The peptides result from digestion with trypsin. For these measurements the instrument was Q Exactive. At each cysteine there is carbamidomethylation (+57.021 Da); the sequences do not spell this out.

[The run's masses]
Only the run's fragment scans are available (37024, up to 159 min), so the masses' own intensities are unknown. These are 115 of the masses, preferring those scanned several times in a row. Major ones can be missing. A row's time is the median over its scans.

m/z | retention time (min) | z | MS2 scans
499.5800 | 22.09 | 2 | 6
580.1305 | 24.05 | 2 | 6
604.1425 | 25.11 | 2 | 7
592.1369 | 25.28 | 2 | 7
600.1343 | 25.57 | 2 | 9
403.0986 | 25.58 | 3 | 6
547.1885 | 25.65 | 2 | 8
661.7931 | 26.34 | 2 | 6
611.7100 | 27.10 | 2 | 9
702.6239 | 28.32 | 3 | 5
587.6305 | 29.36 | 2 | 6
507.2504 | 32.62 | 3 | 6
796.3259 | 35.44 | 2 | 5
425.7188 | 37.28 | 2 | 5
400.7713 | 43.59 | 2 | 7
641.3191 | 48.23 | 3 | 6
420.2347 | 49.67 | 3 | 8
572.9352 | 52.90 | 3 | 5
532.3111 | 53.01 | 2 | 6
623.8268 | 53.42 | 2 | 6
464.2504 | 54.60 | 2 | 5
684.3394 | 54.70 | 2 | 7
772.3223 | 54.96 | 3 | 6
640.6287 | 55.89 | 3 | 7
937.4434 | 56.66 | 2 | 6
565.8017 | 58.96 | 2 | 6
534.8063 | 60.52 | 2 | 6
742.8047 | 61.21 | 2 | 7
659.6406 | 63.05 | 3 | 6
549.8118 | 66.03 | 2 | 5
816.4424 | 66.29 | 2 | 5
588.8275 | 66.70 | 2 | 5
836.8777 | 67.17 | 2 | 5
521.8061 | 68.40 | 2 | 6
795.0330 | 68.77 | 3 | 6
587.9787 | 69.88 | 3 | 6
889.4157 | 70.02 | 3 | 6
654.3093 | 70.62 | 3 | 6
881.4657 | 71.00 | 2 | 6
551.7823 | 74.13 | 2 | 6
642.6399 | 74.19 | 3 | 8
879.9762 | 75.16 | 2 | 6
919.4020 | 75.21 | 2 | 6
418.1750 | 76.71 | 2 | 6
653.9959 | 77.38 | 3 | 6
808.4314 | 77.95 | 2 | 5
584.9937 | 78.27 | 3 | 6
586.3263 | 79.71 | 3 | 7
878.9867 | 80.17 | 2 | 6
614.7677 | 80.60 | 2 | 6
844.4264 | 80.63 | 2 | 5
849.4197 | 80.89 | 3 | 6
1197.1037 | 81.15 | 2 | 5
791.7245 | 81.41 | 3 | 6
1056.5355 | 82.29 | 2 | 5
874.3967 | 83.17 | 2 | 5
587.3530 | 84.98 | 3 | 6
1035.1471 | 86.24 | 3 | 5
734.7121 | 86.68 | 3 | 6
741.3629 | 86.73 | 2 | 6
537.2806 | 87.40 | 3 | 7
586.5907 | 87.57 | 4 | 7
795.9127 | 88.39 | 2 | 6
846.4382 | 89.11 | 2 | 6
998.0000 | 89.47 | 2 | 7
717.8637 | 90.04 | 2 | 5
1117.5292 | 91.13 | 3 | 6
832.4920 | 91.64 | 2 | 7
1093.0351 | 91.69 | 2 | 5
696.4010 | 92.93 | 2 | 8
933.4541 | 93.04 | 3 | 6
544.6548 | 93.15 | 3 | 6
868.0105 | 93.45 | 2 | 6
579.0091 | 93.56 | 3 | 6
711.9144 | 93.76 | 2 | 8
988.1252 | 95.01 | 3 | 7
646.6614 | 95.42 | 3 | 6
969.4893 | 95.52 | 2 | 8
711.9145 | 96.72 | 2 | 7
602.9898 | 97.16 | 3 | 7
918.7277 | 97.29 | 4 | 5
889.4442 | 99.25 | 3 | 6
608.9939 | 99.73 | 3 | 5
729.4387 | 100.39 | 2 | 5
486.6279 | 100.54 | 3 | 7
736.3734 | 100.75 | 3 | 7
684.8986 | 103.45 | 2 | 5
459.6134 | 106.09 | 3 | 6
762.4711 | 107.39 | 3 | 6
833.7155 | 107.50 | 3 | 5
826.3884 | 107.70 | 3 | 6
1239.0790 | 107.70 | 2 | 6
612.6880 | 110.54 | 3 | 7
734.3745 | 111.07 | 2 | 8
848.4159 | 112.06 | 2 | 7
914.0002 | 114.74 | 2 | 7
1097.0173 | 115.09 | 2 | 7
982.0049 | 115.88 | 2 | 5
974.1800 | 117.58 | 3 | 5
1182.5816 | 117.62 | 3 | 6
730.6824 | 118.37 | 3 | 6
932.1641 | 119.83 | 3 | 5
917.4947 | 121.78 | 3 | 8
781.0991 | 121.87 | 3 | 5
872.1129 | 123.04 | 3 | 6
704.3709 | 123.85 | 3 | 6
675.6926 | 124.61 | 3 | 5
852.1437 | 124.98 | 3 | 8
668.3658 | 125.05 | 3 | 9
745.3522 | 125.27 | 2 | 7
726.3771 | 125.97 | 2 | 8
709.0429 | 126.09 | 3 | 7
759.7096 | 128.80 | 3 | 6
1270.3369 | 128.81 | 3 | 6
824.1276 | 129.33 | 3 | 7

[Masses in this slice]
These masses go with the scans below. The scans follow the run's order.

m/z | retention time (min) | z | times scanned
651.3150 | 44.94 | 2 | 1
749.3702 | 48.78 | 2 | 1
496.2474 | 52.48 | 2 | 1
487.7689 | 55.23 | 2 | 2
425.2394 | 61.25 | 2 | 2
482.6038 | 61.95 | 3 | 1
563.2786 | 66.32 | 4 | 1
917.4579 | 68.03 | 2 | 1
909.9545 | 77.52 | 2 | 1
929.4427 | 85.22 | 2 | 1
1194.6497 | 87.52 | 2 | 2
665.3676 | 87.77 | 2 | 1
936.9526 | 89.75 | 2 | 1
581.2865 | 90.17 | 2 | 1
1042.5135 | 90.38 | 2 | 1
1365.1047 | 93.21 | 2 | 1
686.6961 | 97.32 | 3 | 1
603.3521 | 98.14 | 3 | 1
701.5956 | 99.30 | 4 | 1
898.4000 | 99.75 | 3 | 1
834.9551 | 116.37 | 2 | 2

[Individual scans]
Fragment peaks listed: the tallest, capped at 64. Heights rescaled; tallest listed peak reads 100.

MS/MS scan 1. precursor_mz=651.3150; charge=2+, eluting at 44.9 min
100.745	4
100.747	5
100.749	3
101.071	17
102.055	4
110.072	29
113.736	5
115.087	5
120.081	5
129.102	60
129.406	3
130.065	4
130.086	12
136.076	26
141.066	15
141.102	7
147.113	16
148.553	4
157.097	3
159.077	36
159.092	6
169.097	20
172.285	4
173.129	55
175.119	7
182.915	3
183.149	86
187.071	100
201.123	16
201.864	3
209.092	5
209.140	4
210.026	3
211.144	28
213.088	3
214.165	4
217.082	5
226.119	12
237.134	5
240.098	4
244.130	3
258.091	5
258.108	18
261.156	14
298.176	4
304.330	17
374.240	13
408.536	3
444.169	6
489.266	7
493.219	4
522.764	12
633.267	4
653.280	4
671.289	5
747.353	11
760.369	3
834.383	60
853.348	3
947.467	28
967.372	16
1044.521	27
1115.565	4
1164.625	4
Peptide: GEAPLSEEDLNK
Assignment confidence: almost certain
Peak labels: 187.07 (b2), 129.10 (y1-H2O), 834.38 (y7), 159.08 (a2), 947.47 (y8), 1044.52 (y9), 258.11 (b3), 147.11 (y1), 261.16 (y2), 374.24 (y3), 130.09 (y1-NH3), 522.76 (y9++), 747.35 (y6), 489.27 (y4), 671.29 (int PLSEED), 240.10 (b3-H2O), 102.06 (imm(E)), 298.18 (int PLS), 1115.57 (y10), 244.13 (y2-NH3)

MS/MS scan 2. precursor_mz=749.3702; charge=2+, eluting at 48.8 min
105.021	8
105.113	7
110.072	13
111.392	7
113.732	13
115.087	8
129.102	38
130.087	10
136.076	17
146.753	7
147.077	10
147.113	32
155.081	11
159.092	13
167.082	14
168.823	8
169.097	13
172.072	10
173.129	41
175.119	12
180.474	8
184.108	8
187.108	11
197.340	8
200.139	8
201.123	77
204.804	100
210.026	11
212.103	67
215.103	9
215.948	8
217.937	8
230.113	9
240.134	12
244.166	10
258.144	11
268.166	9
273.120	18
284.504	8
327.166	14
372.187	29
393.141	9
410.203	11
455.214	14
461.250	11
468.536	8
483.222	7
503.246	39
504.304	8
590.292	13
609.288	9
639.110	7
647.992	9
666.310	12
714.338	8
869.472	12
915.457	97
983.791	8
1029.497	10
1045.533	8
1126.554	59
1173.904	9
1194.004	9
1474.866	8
Peptide: VTGNPNPEVEWQK
Assignment confidence: almost certain
Peak labels: 915.46 (y7), 201.12 (b2), 1126.55 (y9), 173.13 (a2), 129.10 (y1-H2O), 147.11 (y1), 372.19 (b4), 273.12 (int TGN), 455.21 (int PEVE), 159.09 (imm(W)), 590.29 (y4), 240.13 (b3-H2O), 666.31 (int PNPEVE), 258.14 (b3), 461.25 (y3), 130.09 (y1-NH3), 1029.50 (y8)

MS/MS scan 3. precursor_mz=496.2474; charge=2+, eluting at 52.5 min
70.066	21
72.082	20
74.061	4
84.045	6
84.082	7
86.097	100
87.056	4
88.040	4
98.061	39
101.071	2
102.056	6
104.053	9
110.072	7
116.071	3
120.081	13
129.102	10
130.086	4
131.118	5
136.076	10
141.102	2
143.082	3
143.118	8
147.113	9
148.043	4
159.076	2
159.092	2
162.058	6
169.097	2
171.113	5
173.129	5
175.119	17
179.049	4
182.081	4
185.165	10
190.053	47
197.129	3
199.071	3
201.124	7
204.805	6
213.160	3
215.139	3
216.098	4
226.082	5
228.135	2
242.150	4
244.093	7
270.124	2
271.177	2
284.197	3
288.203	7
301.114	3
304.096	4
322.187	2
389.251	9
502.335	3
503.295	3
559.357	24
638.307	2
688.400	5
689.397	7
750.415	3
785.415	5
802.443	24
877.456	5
Peptide: (+42.01)-M(+15.99)NEGLTLR
Assignment confidence: almost certain
Peak labels: 86.10 (imm(L/I)), 190.05 (b1), 802.44 (y7), 559.36 (y5), 175.12 (y1), 389.25 (y3), 104.05 (imm(M)), 143.12 (int GL-CO), 244.09 (int NE), 288.20 (y2), 162.06 (a1), 84.05 (imm(E-H2O)), 102.06 (imm(E)), 226.08 (int NE-H2O), 688.40 (y6), 171.11 (int GL), 785.42 (y7-NH3), 87.06 (imm(N)), 74.06 (imm(T)), 304.10 (b2), 216.10 (int NE-CO), 502.34 (y4), 301.11 (int NEG), 197.13 (int LT-H2O), 215.14 (int LT), 271.18 (y2-NH3)

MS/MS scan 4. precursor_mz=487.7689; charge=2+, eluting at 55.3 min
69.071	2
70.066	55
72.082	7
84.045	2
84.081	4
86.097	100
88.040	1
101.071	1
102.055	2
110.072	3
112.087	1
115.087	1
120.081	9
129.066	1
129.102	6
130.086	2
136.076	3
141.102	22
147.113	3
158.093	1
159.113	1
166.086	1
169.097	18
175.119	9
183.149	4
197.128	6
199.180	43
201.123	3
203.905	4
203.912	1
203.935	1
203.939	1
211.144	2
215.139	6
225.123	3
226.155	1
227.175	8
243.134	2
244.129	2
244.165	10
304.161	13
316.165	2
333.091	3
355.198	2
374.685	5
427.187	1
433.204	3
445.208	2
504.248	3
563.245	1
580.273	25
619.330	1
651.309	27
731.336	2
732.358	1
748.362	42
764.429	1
Peptide: IIPAFEER
Assignment confidence: almost certain
Peak labels: 86.10 (imm(L/I)), 70.07 (imm(P)), 199.18 (a2), 748.36 (y6), 651.31 (y5), 580.27 (y4), 141.10 (int PA-CO), 169.10 (int PA), 304.16 (y2), 175.12 (y1), 120.08 (imm(F)), 227.18 (b2), 374.69 (y6++), 183.15 (int IP-CO), 433.20 (y3), 84.05 (imm(E-H2O)), 731.34 (y6-NH3), 445.21 (int PAFE), 102.06 (imm(E)), 316.17 (int PAF), 211.14 (int IP), 158.09 (y1-NH3), 112.09 (imm(R-NH3)), 563.25 (y4-NH3)

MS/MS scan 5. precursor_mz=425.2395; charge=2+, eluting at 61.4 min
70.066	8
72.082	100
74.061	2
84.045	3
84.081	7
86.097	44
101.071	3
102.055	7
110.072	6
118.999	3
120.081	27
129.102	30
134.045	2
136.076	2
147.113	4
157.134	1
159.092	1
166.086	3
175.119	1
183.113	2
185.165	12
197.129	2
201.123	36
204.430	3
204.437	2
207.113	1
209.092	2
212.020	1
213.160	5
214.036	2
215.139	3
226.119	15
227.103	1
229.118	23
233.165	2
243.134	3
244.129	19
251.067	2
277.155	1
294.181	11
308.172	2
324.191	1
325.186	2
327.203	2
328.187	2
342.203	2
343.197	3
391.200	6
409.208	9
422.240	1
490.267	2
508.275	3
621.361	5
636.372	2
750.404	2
Peptide: VELVDKF
Assignment confidence: almost certain
Peak labels: 72.08 (imm(V)), 86.10 (imm(L/I)), 201.12 (a2), 120.08 (imm(F)), 229.12 (b2), 244.13 (int DK), 185.17 (int LV-CO), 294.18 (y2), 409.21 (y3), 84.08 (imm(K-NH3)), 102.06 (imm(E)), 391.20 (y3-H2O), 213.16 (int LV), 621.36 (y5), 508.28 (y4), 243.13 (int EL), 343.20 (int VDK), 166.09 (y1), 84.05 (imm(E-H2O)), 215.14 (int EL-CO), 342.20 (b3), 328.19 (int LVD), 750.40 (y6), 490.27 (y4-H2O), 277.16 (y2-NH3), 324.19 (b3-H2O)

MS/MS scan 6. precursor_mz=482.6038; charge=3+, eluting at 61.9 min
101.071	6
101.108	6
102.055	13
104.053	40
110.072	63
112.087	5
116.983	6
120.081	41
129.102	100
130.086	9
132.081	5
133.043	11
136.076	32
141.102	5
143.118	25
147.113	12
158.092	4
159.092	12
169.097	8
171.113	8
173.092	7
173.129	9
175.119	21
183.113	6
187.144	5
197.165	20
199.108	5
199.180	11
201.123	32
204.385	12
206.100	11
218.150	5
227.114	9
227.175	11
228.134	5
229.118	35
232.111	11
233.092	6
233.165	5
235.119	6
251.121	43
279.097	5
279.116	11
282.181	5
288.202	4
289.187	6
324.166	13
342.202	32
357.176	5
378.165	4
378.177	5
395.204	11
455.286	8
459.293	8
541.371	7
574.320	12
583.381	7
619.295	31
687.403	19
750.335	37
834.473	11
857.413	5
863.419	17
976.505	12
Peptide: KIDILIMHSYGR
Assignment confidence: more likely than not
Close rivals: KIDLLIMHSYGR - less likely
Peak labels under the best match: 110.07 (imm(H)), 104.05 (imm(M)), 750.34 (y6), 342.20 (int IDI), 136.08 (imm(Y)), 619.30 (y5), 175.12 (y1), 863.42 (y7), 976.51 (y8), 395.20 (y3), 455.29 (int IDIL), 583.38 (b5), 101.11 (a1), 112.09 (imm(R-NH3)), 378.18 (y3-NH3), 158.09 (y1-NH3)

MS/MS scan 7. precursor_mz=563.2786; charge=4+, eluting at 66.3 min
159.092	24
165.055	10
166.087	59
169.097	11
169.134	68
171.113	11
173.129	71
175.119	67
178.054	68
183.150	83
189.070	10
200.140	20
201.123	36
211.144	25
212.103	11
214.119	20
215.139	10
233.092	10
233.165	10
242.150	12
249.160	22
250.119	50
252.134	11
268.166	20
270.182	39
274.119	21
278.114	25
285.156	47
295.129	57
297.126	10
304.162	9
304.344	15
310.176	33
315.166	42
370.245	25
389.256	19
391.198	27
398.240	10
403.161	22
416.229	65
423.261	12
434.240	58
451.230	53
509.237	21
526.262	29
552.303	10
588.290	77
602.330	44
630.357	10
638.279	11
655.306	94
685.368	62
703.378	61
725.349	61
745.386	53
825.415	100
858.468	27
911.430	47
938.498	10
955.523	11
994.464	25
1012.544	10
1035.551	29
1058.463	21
Peptide: KGFTPATVNYLM(+15.99)WHHFER
Assignment confidence: almost certain
Peak labels: 588.29 (y4), 175.12 (y1), 416.23 (b4-H2O), 685.37 (b7-H2O), 725.35 (y5), 703.38 (b7), 434.24 (b4), 451.23 (y3), 911.43 (y6), 602.33 (b6), 391.20 (int NYL), 994.46 (y7-CH4SO), 159.09 (imm(W)), 1058.46 (y7), 169.10 (b2-NH3), 304.16 (y2)
Looks chimeric with: KADPNEPISWELYK, 3+, precursor 563.95. Ions: 200.14 (b2), 310.18 (y2), 315.17 (b3), 423.26 (y3), 526.26 (b5), 552.30 (y4), 655.31 (b6), 825.42 (y6), 938.50 (y7), 1035.55 (y8)

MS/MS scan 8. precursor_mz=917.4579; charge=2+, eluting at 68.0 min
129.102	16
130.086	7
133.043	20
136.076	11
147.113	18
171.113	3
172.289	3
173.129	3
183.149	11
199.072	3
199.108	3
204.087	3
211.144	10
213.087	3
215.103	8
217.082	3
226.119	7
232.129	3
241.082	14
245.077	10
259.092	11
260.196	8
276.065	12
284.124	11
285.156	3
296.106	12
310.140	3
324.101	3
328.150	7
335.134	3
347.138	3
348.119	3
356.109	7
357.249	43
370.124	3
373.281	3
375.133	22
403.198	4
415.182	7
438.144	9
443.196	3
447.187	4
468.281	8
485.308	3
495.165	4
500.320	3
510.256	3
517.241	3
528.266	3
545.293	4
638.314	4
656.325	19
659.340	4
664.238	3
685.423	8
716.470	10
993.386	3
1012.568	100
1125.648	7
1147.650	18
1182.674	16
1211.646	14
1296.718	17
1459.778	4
Peptide: VDCYNGLPTESLQPIK
Assignment confidence: almost certain
Peak labels: 1012.57 (y9), 357.25 (y3), 375.13 (b3), 133.04 (imm(C(cam))), 656.33 (int PTESLQ), 147.11 (y1), 1296.72 (y12), 129.10 (y1-H2O), 1182.67 (y11), 296.11 (int CY-CO), 276.07 (int DC), 136.08 (imm(Y)), 183.15 (int LP-CO), 211.14 (int LP), 438.14 (int CYN), 685.42 (y6), 215.10 (b2), 260.20 (y2), 468.28 (y4-NH3), 226.12 (int QP), 415.18 (int PTES), 328.15 (int PTE), 130.09 (y1-NH3), 1125.65 (y10), 1459.78 (y13), 495.17 (int CYNG), 528.27 (int PTESL), 485.31 (y4), 171.11 (int GL), 310.14 (int PTE-H2O), 324.10 (int CY), 285.16 (int NGL), 335.13 (int YNG), 217.08 (int ES), 347.14 (a3), 199.07 (int ES-H2O), 199.11 (int PT)

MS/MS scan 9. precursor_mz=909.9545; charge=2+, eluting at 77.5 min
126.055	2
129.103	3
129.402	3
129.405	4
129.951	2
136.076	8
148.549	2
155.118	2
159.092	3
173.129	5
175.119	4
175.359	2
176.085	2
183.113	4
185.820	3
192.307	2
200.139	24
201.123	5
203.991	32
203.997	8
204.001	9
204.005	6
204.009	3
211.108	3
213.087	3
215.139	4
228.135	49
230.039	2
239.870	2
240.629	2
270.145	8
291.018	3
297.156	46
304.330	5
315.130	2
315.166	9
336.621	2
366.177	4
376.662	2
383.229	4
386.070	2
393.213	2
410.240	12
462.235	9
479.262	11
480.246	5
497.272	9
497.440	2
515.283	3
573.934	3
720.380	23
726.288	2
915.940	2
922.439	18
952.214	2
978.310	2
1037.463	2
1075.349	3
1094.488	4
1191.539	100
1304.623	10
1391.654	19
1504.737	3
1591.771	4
Peptide: NLSISLPGDSDGFQVNR
Assignment confidence: almost certain
Peak labels: 1191.54 (y11), 228.14 (b2), 297.16 (b3-H2O), 200.14 (a2), 720.38 (y6), 1391.65 (y13), 922.44 (y8), 410.24 (b4-H2O), 1304.62 (y12), 315.17 (b3), 497.27 (b5-H2O), 201.12 (int LS), 173.13 (int LS-CO), 175.12 (y1), 1094.49 (y10), 1591.77 (y15), 183.11 (int LS-H2O), 1504.74 (y14), 515.28 (b5), 211.11 (b2-NH3), 1037.46 (y9)

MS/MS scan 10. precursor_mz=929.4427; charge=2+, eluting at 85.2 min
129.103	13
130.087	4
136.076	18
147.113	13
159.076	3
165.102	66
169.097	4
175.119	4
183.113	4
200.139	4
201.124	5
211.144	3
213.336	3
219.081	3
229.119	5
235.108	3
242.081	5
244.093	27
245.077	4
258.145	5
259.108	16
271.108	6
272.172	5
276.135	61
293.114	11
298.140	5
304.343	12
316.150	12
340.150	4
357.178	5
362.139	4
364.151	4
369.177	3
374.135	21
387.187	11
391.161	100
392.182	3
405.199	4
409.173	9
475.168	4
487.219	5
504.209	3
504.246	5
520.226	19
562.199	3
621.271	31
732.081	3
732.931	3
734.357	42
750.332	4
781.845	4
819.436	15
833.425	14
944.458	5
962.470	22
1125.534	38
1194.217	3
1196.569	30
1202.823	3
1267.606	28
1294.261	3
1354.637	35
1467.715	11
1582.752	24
Peptide: FQDLSAAYEVLTDEEK
Assignment confidence: almost certain
Peak labels: 391.16 (b3), 276.14 (b2), 734.36 (y6), 1125.53 (y9), 1354.64 (y12), 621.27 (y5), 1196.57 (y10), 1267.61 (y11), 244.09 (int QD), 962.47 (y8), 374.14 (b3-NH3), 520.23 (y4), 136.08 (imm(Y)), 259.11 (b2-NH3), 833.43 (y7), 129.10 (y1-H2O), 147.11 (y1), 316.15 (int DLS), 1467.72 (y13), 293.11 (int YE), 387.19 (y3-H2O), 229.12 (int DL), 201.12 (int LS), 298.14 (int DLS-H2O), 357.18 (int QDL), 487.22 (b4-NH3), 944.46 (y8-H2O), 258.15 (y2-H2O), 504.25 (b4), 405.20 (y3), 183.11 (int LS-H2O), 475.17 (int TDEE), 364.15 (int AYE), 245.08 (int DE), 130.09 (y1-NH3), 392.18 (int YEV), 159.08 (int SA), 235.11 (int AY)

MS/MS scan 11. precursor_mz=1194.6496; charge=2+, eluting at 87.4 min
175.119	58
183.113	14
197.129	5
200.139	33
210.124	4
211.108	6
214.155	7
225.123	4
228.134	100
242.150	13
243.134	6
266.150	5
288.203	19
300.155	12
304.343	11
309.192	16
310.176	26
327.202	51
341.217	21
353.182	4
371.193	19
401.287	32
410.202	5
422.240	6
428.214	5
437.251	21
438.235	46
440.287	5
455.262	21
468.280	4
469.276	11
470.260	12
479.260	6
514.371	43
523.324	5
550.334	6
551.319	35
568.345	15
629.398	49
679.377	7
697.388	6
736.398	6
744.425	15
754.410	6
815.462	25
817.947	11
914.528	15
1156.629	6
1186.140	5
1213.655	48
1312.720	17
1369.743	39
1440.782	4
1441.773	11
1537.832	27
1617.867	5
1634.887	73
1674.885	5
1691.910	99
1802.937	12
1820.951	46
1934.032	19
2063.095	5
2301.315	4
Peptide: QVVQLEGPPAGVGNQVADDILIR
Assignment confidence: almost certain
Peak labels: 228.13 (b2), 1691.91 (y17), 1634.89 (y16), 175.12 (y1), 327.20 (b3), 629.40 (y5), 1213.66 (y11), 1820.95 (y18), 438.24 (b4-NH3), 514.37 (y4), 1369.74 (y13), 551.32 (b5-NH3), 200.14 (a2), 401.29 (y3), 1537.83 (y15), 310.18 (b3-NH3), 815.46 (y7), 455.26 (b4), 437.25 (b4-H2O), 341.22 (int VQL), 371.19 (int QLE), 288.20 (y2), 1934.03 (y19), 1312.72 (y12), 309.19 (b3-H2O), 744.43 (y6), 568.35 (b5), 914.53 (y8), 242.15 (int QL), 300.16 (int LEG), 1802.94 (y18-H2O), 470.26 (int VQLE), 817.95 (y16++), 679.38 (b6-H2O), 214.16 (int QL-CO), 550.33 (b5-H2O), 736.40 (b7-H2O), 211.11 (b2-NH3), 422.24 (int PPAGV), 1156.63 (y10), 479.26 (int PPAGVG), 243.13 (int LE), 754.41 (b7), 697.39 (b6), 440.29 (int VVQL), 266.15 (int PPA), 1617.87 (y16-NH3), 1674.89 (y17-NH3), 428.21 (int QLEG), 1186.14 (precursor-NH3++), 1440.78 (y14), 210.12 (b2-H2O), 353.18 (int QLE-H2O), 225.12 (int LE-H2O)

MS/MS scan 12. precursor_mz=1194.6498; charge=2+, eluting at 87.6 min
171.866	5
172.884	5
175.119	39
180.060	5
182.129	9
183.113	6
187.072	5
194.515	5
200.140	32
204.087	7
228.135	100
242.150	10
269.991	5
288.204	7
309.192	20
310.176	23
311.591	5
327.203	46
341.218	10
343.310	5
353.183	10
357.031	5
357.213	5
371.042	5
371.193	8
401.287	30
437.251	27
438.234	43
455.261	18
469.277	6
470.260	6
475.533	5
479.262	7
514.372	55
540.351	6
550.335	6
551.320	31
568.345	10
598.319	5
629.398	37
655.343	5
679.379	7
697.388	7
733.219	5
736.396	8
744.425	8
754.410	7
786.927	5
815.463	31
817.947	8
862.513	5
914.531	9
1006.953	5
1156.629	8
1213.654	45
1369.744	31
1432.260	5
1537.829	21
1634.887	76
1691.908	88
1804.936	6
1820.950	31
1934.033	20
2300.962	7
Same precursor as scan 11 and at about the same time. The peaks in common include that scan's y11, y13, y15, y16, y16++, y17, y18 and y19.
Peptide: QVVQLEGPPAGVGNQVADDILIR
Assignment confidence: almost certain
Peak labels: 228.14 (b2), 1691.91 (y17), 1634.89 (y16), 514.37 (y4), 327.20 (b3), 1213.65 (y11), 438.23 (b4-NH3), 175.12 (y1), 629.40 (y5), 200.14 (a2), 815.46 (y7), 1369.74 (y13), 551.32 (b5-NH3), 1820.95 (y18), 401.29 (y3), 437.25 (b4-H2O), 310.18 (b3-NH3), 1537.83 (y15), 309.19 (b3-H2O), 1934.03 (y19), 455.26 (b4), 242.15 (int QL), 568.35 (b5), 341.22 (int VQL), 353.18 (int QLE-H2O), 914.53 (y8), 736.40 (b7-H2O), 371.19 (int QLE), 817.95 (y16++), 744.43 (y6), 1156.63 (y10), 479.26 (int PPAGVG), 679.38 (b6-H2O), 697.39 (b6), 288.20 (y2), 754.41 (b7), 470.26 (int VQLE), 540.35 (a5), 550.34 (b5-H2O), 598.32 (y11-H2O++), 187.07 (int EG)

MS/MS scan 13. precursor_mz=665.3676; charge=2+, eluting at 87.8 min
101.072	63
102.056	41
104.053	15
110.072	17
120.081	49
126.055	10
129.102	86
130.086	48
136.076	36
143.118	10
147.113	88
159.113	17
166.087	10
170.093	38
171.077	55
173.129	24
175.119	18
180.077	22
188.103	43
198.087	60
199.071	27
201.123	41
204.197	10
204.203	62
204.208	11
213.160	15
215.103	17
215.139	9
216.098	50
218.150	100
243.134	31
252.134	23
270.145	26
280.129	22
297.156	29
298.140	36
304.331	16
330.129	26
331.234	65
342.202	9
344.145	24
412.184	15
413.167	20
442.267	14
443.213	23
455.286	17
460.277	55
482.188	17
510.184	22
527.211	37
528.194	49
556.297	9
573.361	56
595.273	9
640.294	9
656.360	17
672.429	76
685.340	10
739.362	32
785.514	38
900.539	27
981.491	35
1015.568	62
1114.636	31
Peptide: QSVDDIVLELAK
Assignment confidence: almost certain
Peak labels: 218.15 (y2), 147.11 (y1), 129.10 (y1-H2O), 672.43 (y6), 331.23 (y3), 101.07 (a1), 1015.57 (y9), 198.09 (b2-H2O), 573.36 (y5), 460.28 (y4), 216.10 (b2), 528.19 (b5-NH3), 130.09 (y1-NH3), 188.10 (a2), 201.12 (y2-NH3), 102.06 (imm(E)), 785.51 (y7), 527.21 (b5-H2O), 298.14 (b3-NH3), 981.49 (b9-H2O), 739.36 (b7-H2O), 243.13 (int LE), 1114.64 (y10), 297.16 (b3-H2O), 900.54 (y8), 199.07 (b2-NH3), 330.13 (int VDD), 344.15 (int DDI), 443.21 (int VDDI), 413.17 (b4-NH3), 215.10 (int VD), 455.29 (int IVLE), 656.36 (precursor-H2O++), 213.16 (int IV), 412.18 (b4-H2O), 442.27 (y4-H2O), 640.29 (b6-H2O), 215.14 (int LE-CO), 342.20 (int VLE)

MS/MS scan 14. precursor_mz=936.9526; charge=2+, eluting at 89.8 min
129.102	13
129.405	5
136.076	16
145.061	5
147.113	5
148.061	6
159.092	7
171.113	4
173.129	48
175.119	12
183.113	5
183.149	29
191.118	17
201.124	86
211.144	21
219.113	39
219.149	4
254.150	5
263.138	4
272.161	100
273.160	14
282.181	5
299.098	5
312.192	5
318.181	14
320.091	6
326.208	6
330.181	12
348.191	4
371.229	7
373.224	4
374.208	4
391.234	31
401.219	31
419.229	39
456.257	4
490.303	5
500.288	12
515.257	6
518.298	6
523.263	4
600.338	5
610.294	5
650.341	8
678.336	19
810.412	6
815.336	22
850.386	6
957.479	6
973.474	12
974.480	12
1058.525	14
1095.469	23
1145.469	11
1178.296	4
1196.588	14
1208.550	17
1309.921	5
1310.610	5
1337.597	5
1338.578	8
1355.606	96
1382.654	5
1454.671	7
Peptide: TVAFVPISGWHGDNMLE
Assignment confidence: highly likely
Peak labels: 272.16 (b3), 1355.61 (y12), 201.12 (b2), 173.13 (a2), 219.11 (int AF), 419.23 (b4), 401.22 (b4-H2O), 391.23 (a4), 183.15 (int PI-CO), 815.34 (y7), 211.14 (int PI), 678.34 (int PISGWH), 191.12 (int AF-CO), 318.18 (int VAF), 500.29 (b5-H2O), 1145.47 (y10), 1338.58 (y12-NH3), 159.09 (imm(W)), 1454.67 (y13), 518.30 (b5), 148.06 (y1), 1337.60 (y12-H2O), 254.15 (b3-H2O), 183.11 (b2-H2O), 145.06 (int SG), 490.30 (a5), 171.11 (int VA)

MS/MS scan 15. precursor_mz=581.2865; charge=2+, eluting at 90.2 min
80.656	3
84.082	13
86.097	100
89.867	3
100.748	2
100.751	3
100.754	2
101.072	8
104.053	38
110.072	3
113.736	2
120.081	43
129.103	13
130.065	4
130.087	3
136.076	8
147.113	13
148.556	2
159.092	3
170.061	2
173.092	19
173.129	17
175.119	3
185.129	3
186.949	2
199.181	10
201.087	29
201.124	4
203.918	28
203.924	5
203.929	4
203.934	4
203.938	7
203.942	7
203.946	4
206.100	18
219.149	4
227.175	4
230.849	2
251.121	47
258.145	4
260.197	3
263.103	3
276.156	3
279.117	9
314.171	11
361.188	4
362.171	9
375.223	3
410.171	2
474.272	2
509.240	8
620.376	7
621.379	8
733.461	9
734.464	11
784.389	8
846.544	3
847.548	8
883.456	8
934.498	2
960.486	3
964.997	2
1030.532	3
Peptide: MFVDFFVEK
Assignment confidence: highly likely
Peak labels: 251.12 (a2), 120.08 (imm(F)), 104.05 (imm(M)), 147.11 (y1), 129.10 (y1-H2O), 84.08 (imm(K-NH3)), 279.12 (b2), 362.17 (int FVD), 509.24 (int FVDF), 784.39 (y6), 883.46 (y7), 258.15 (y2-H2O), 375.22 (y3), 276.16 (y2), 130.09 (y1-NH3), 1030.53 (y8), 410.17 (int DFF)

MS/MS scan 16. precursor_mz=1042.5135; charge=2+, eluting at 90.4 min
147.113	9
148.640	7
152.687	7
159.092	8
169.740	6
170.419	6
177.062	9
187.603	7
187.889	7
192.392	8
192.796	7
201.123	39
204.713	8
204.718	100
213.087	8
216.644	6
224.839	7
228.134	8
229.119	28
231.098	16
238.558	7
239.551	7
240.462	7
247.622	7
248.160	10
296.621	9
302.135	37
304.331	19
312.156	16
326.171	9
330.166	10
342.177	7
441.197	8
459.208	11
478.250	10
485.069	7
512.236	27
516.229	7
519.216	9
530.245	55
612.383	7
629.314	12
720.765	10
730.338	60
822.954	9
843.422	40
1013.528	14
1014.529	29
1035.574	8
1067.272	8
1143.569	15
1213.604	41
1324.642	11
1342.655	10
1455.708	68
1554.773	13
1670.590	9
Peptide: DLTEAVNQAEGIIHDTETK
Assignment confidence: almost certain
Peak labels: 1455.71 (y13), 730.34 (y6), 530.25 (b5), 1213.60 (y11), 843.42 (y7), 201.12 (a2), 302.14 (int TEA), 229.12 (b2), 512.24 (b5-H2O), 231.10 (int TE), 312.16 (b3-H2O), 1013.53 (y9), 1554.77 (y14), 629.31 (b6), 459.21 (b4), 1324.64 (y12-NH3), 248.16 (y2), 478.25 (y4), 330.17 (b3), 147.11 (y1), 213.09 (int TE-H2O), 441.20 (b4-H2O), 342.18 (int VNQ)

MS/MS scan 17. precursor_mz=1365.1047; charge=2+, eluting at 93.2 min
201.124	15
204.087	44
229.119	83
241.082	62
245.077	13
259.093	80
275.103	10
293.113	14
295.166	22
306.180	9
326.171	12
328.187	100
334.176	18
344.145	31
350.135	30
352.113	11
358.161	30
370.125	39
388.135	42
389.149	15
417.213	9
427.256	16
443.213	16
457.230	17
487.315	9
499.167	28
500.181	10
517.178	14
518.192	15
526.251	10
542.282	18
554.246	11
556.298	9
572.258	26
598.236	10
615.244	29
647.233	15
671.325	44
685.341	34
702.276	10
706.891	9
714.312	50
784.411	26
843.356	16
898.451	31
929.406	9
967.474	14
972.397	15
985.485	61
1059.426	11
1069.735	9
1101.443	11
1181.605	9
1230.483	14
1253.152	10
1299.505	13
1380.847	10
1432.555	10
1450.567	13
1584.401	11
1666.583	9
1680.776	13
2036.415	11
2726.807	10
Peptide: VEVVDELNSPVECEVEEEEYGIY
Assignment confidence: highly likely
Peak labels: 328.19 (b3), 229.12 (b2), 985.49 (b9), 714.31 (int PVECEV), 671.33 (b6), 388.14 (int EEE), 370.13 (int EEE-H2O), 344.15 (int VDE), 898.45 (b8), 358.16 (int DEL), 350.14 (int EYG), 615.24 (int PVECE), 784.41 (b7), 295.17 (y2), 334.18 (y3-H2O), 542.28 (b5), 457.23 (int VDEL), 443.21 (int EVVD), 427.26 (b4), 518.19 (int VECE), 201.12 (a2), 389.15 (int VEC), 967.47 (b9-H2O), 517.18 (int EEEE), 1680.78 (b15-H2O), 326.17 (int PVE), 1181.61 (b11)

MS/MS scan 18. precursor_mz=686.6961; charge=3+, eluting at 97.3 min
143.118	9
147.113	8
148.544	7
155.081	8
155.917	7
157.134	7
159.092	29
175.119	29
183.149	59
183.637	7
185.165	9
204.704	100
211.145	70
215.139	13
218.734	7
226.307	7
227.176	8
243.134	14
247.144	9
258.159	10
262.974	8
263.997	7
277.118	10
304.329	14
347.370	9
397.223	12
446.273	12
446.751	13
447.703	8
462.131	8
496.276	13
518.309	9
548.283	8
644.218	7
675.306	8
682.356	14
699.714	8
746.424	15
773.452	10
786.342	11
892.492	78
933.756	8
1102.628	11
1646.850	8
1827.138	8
Peptide: WVGDEQAVAPLPLWYSVK
Assignment confidence: highly likely
Peak labels: 892.49 (y7), 159.09 (imm(W)), 682.36 (y5), 496.28 (y4), 446.75 (y7++), 397.22 (int PLW), 786.34 (b7), 1102.63 (y9), 258.16 (a2), 147.11 (y1)

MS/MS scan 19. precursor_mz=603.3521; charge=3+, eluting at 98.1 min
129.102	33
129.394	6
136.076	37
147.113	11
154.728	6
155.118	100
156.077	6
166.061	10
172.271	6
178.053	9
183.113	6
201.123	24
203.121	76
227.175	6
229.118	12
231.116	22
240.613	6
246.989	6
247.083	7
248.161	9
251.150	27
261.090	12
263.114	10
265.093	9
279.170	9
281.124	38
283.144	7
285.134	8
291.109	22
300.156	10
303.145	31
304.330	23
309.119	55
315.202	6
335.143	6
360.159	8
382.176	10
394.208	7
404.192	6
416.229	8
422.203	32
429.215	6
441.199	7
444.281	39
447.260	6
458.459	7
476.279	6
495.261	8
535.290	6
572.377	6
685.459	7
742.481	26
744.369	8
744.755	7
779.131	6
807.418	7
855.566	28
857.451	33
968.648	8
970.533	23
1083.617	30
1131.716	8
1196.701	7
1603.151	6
Peptide: VMEVAFYILGIKPVTK
Assignment confidence: almost certain
Peak labels: 203.12 (a2), 444.28 (y4), 136.08 (imm(Y)), 129.10 (y1-H2O), 855.57 (y8), 742.48 (y7), 231.12 (b2), 147.11 (y1), 300.16 (int EVA), 382.18 (int AFY), 248.16 (y2), 968.65 (y9), 360.16 (b3), 1131.72 (y10), 495.26 (int AFYI), 685.46 (y6), 572.38 (y5), 447.26 (int YILG)

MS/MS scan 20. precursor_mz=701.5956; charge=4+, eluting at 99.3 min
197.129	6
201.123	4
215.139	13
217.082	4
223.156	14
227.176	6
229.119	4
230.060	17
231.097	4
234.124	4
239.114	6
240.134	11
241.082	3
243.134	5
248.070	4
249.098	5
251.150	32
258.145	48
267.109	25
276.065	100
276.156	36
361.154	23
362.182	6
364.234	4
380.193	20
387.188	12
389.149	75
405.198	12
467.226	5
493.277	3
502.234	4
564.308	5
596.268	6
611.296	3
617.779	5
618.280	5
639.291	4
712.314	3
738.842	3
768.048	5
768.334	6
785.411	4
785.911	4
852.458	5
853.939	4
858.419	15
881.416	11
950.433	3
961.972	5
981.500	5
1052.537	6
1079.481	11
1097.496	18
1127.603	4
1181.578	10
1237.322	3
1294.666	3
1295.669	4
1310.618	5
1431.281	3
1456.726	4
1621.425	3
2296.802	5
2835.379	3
Peptide: CDILHEISEHLEAELRPVQEEEK
Assignment confidence: almost certain
Peak labels: 276.07 (b2), 389.15 (b3), 258.15 (y2-H2O), 276.16 (y2), 251.15 (int LH), 267.11 (int HE), 361.15 (a3), 380.19 (int LHE), 1097.50 (b9), 858.42 (y7), 223.16 (int LH-CO), 215.14 (int EI-CO), 387.19 (y3-H2O), 405.20 (y3), 1079.48 (b9-H2O), 881.42 (b7), 239.11 (int HE-CO), 197.13 (int PV), 227.18 (int IL), 768.33 (b6), 362.18 (int LHE-H2O), 243.13 (int EI), 961.97 (y16++), 618.28 (b10++ 13C), 768.05 (y19+++), 564.31 (y9++), 249.10 (int HE-H2O), 617.78 (b10++), 467.23 (int HEIS), 248.07 (a2), 785.91 (y13++ 13C), 853.94 (y14++), 201.12 (int IS), 639.29 (b5), 1456.73 (y12), 364.23 (int ILH), 229.12 (int DI), 217.08 (int SE), 785.41 (y13++), 1127.60 (y9), 502.23 (b4), 493.28 (int ILHE), 738.84 (b12++), 712.31 (int PVQEEE), 611.30 (a5), 950.43 (b8-H2O)

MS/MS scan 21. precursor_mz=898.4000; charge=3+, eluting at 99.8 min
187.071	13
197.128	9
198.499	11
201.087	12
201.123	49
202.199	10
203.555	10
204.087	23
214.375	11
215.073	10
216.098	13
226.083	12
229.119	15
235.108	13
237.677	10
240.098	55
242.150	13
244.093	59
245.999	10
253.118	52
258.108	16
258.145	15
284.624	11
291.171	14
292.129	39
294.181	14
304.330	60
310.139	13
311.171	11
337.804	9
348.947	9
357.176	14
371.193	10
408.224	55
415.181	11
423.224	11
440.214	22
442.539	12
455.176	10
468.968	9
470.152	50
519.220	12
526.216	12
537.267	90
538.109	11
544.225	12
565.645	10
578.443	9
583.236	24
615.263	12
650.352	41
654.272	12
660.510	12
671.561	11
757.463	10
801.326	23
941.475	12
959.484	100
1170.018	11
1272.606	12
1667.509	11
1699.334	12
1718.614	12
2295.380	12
Peptide: unknown

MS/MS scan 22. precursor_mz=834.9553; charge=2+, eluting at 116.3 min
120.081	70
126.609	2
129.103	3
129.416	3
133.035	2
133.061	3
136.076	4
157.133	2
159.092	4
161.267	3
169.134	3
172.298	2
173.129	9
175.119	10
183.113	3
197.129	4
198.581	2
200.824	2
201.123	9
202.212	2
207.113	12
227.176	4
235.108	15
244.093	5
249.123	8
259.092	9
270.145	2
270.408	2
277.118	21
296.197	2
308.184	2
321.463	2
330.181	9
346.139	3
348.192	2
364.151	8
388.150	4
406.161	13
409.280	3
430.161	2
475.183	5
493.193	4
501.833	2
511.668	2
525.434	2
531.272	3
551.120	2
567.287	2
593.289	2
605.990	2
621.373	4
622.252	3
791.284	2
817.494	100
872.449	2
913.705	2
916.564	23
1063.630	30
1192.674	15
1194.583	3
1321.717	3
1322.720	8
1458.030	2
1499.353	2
Peptide: ISFEEFVPVVLSFR
Assignment confidence: almost certain
Peak labels: 817.49 (y7), 120.08 (imm(F)), 1063.63 (y9), 916.56 (y8), 277.12 (int FE), 1192.67 (y10), 235.11 (int SF), 406.16 (int FEE), 207.11 (int SF-CO), 175.12 (y1), 259.09 (int EE), 330.18 (b3-H2O), 173.13 (a2), 201.12 (b2), 249.12 (int FE-CO), 364.15 (int SFE), 197.13 (int VP), 388.15 (int FEE-H2O), 621.37 (y5), 493.19 (int SFEE), 1321.72 (y11), 346.14 (int SFE-H2O), 409.28 (int PVVL), 183.11 (b2-H2O), 169.13 (int VP-CO), 296.20 (int VPV), 348.19 (b3)

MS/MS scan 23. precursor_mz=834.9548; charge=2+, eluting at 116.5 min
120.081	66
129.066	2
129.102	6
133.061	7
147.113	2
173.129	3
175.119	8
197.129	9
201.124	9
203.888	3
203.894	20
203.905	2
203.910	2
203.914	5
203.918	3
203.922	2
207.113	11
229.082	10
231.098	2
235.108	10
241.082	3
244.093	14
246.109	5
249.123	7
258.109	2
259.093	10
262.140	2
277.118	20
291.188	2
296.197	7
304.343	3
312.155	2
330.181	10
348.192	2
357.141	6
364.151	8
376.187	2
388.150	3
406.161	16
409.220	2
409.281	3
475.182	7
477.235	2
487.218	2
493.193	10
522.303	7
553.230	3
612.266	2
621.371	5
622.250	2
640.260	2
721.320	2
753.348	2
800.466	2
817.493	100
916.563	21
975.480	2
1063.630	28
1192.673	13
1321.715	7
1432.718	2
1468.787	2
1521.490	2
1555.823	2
Same precursor as scan 22 and at about the same time. Shared peaks include scan 22's b3, y1, y5, y7, y8, y9, y10 and y11.
Peptide: ISFEEFVPVVLSFR
Assignment confidence: almost certain
Peak labels: 817.49 (y7), 120.08 (imm(F)), 1063.63 (y9), 916.56 (y8), 277.12 (int FE), 406.16 (int FEE), 1192.67 (y10), 207.11 (int SF-CO), 259.09 (int EE), 493.19 (int SFEE), 235.11 (int SF), 330.18 (b3-H2O), 197.13 (int VP), 201.12 (b2), 175.12 (y1), 364.15 (int SFE), 296.20 (int VPV), 1321.72 (y11), 249.12 (int FE-CO), 522.30 (y4), 621.37 (y5), 173.13 (a2), 553.23 (int FEEF), 388.15 (int FEE-H2O), 241.08 (int EE-H2O), 409.28 (int PVVL), 477.24 (b4), 409.22 (y3), 231.10 (int EE-CO), 800.47 (y7-NH3), 1468.79 (y12), 376.19 (int EFV), 348.19 (b3), 753.35 (b6), 1555.82 (y13)

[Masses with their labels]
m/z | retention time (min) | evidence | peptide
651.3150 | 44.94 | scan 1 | GEAPLSEEDLNK
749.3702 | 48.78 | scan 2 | VTGNPNPEVEWQK
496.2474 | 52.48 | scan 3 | (+42.01)-M(+15.99)NEGLTLR
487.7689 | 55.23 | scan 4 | IIPAFEER
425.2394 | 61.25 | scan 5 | VELVDKF
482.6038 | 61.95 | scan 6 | KIDILIMHSYGR (I or L uncertain)
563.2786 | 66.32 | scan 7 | KGFTPATVNYLM(+15.99)WHHFER
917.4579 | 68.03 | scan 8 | VDCYNGLPTESLQPIK
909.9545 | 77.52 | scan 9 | NLSISLPGDSDGFQVNR
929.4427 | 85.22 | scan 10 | FQDLSAAYEVLTDEEK
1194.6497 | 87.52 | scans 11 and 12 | QVVQLEGPPAGVGNQVADDILIR
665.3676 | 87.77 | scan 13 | QSVDDIVLELAK
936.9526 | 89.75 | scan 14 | TVAFVPISGWHGDNMLE
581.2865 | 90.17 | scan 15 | MFVDFFVEK
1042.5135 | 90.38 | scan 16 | DLTEAVNQAEGIIHDTETK
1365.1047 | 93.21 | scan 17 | VEVVDELNSPVECEVEEEEYGIY
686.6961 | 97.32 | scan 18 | WVGDEQAVAPLPLWYSVK
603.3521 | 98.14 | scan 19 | VMEVAFYILGIKPVTK
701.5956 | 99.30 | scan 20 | CDILHEISEHLEAELRPVQEEEK
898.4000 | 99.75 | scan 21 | unlabelled
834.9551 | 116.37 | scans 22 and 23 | ISFEEFVPVVLSFR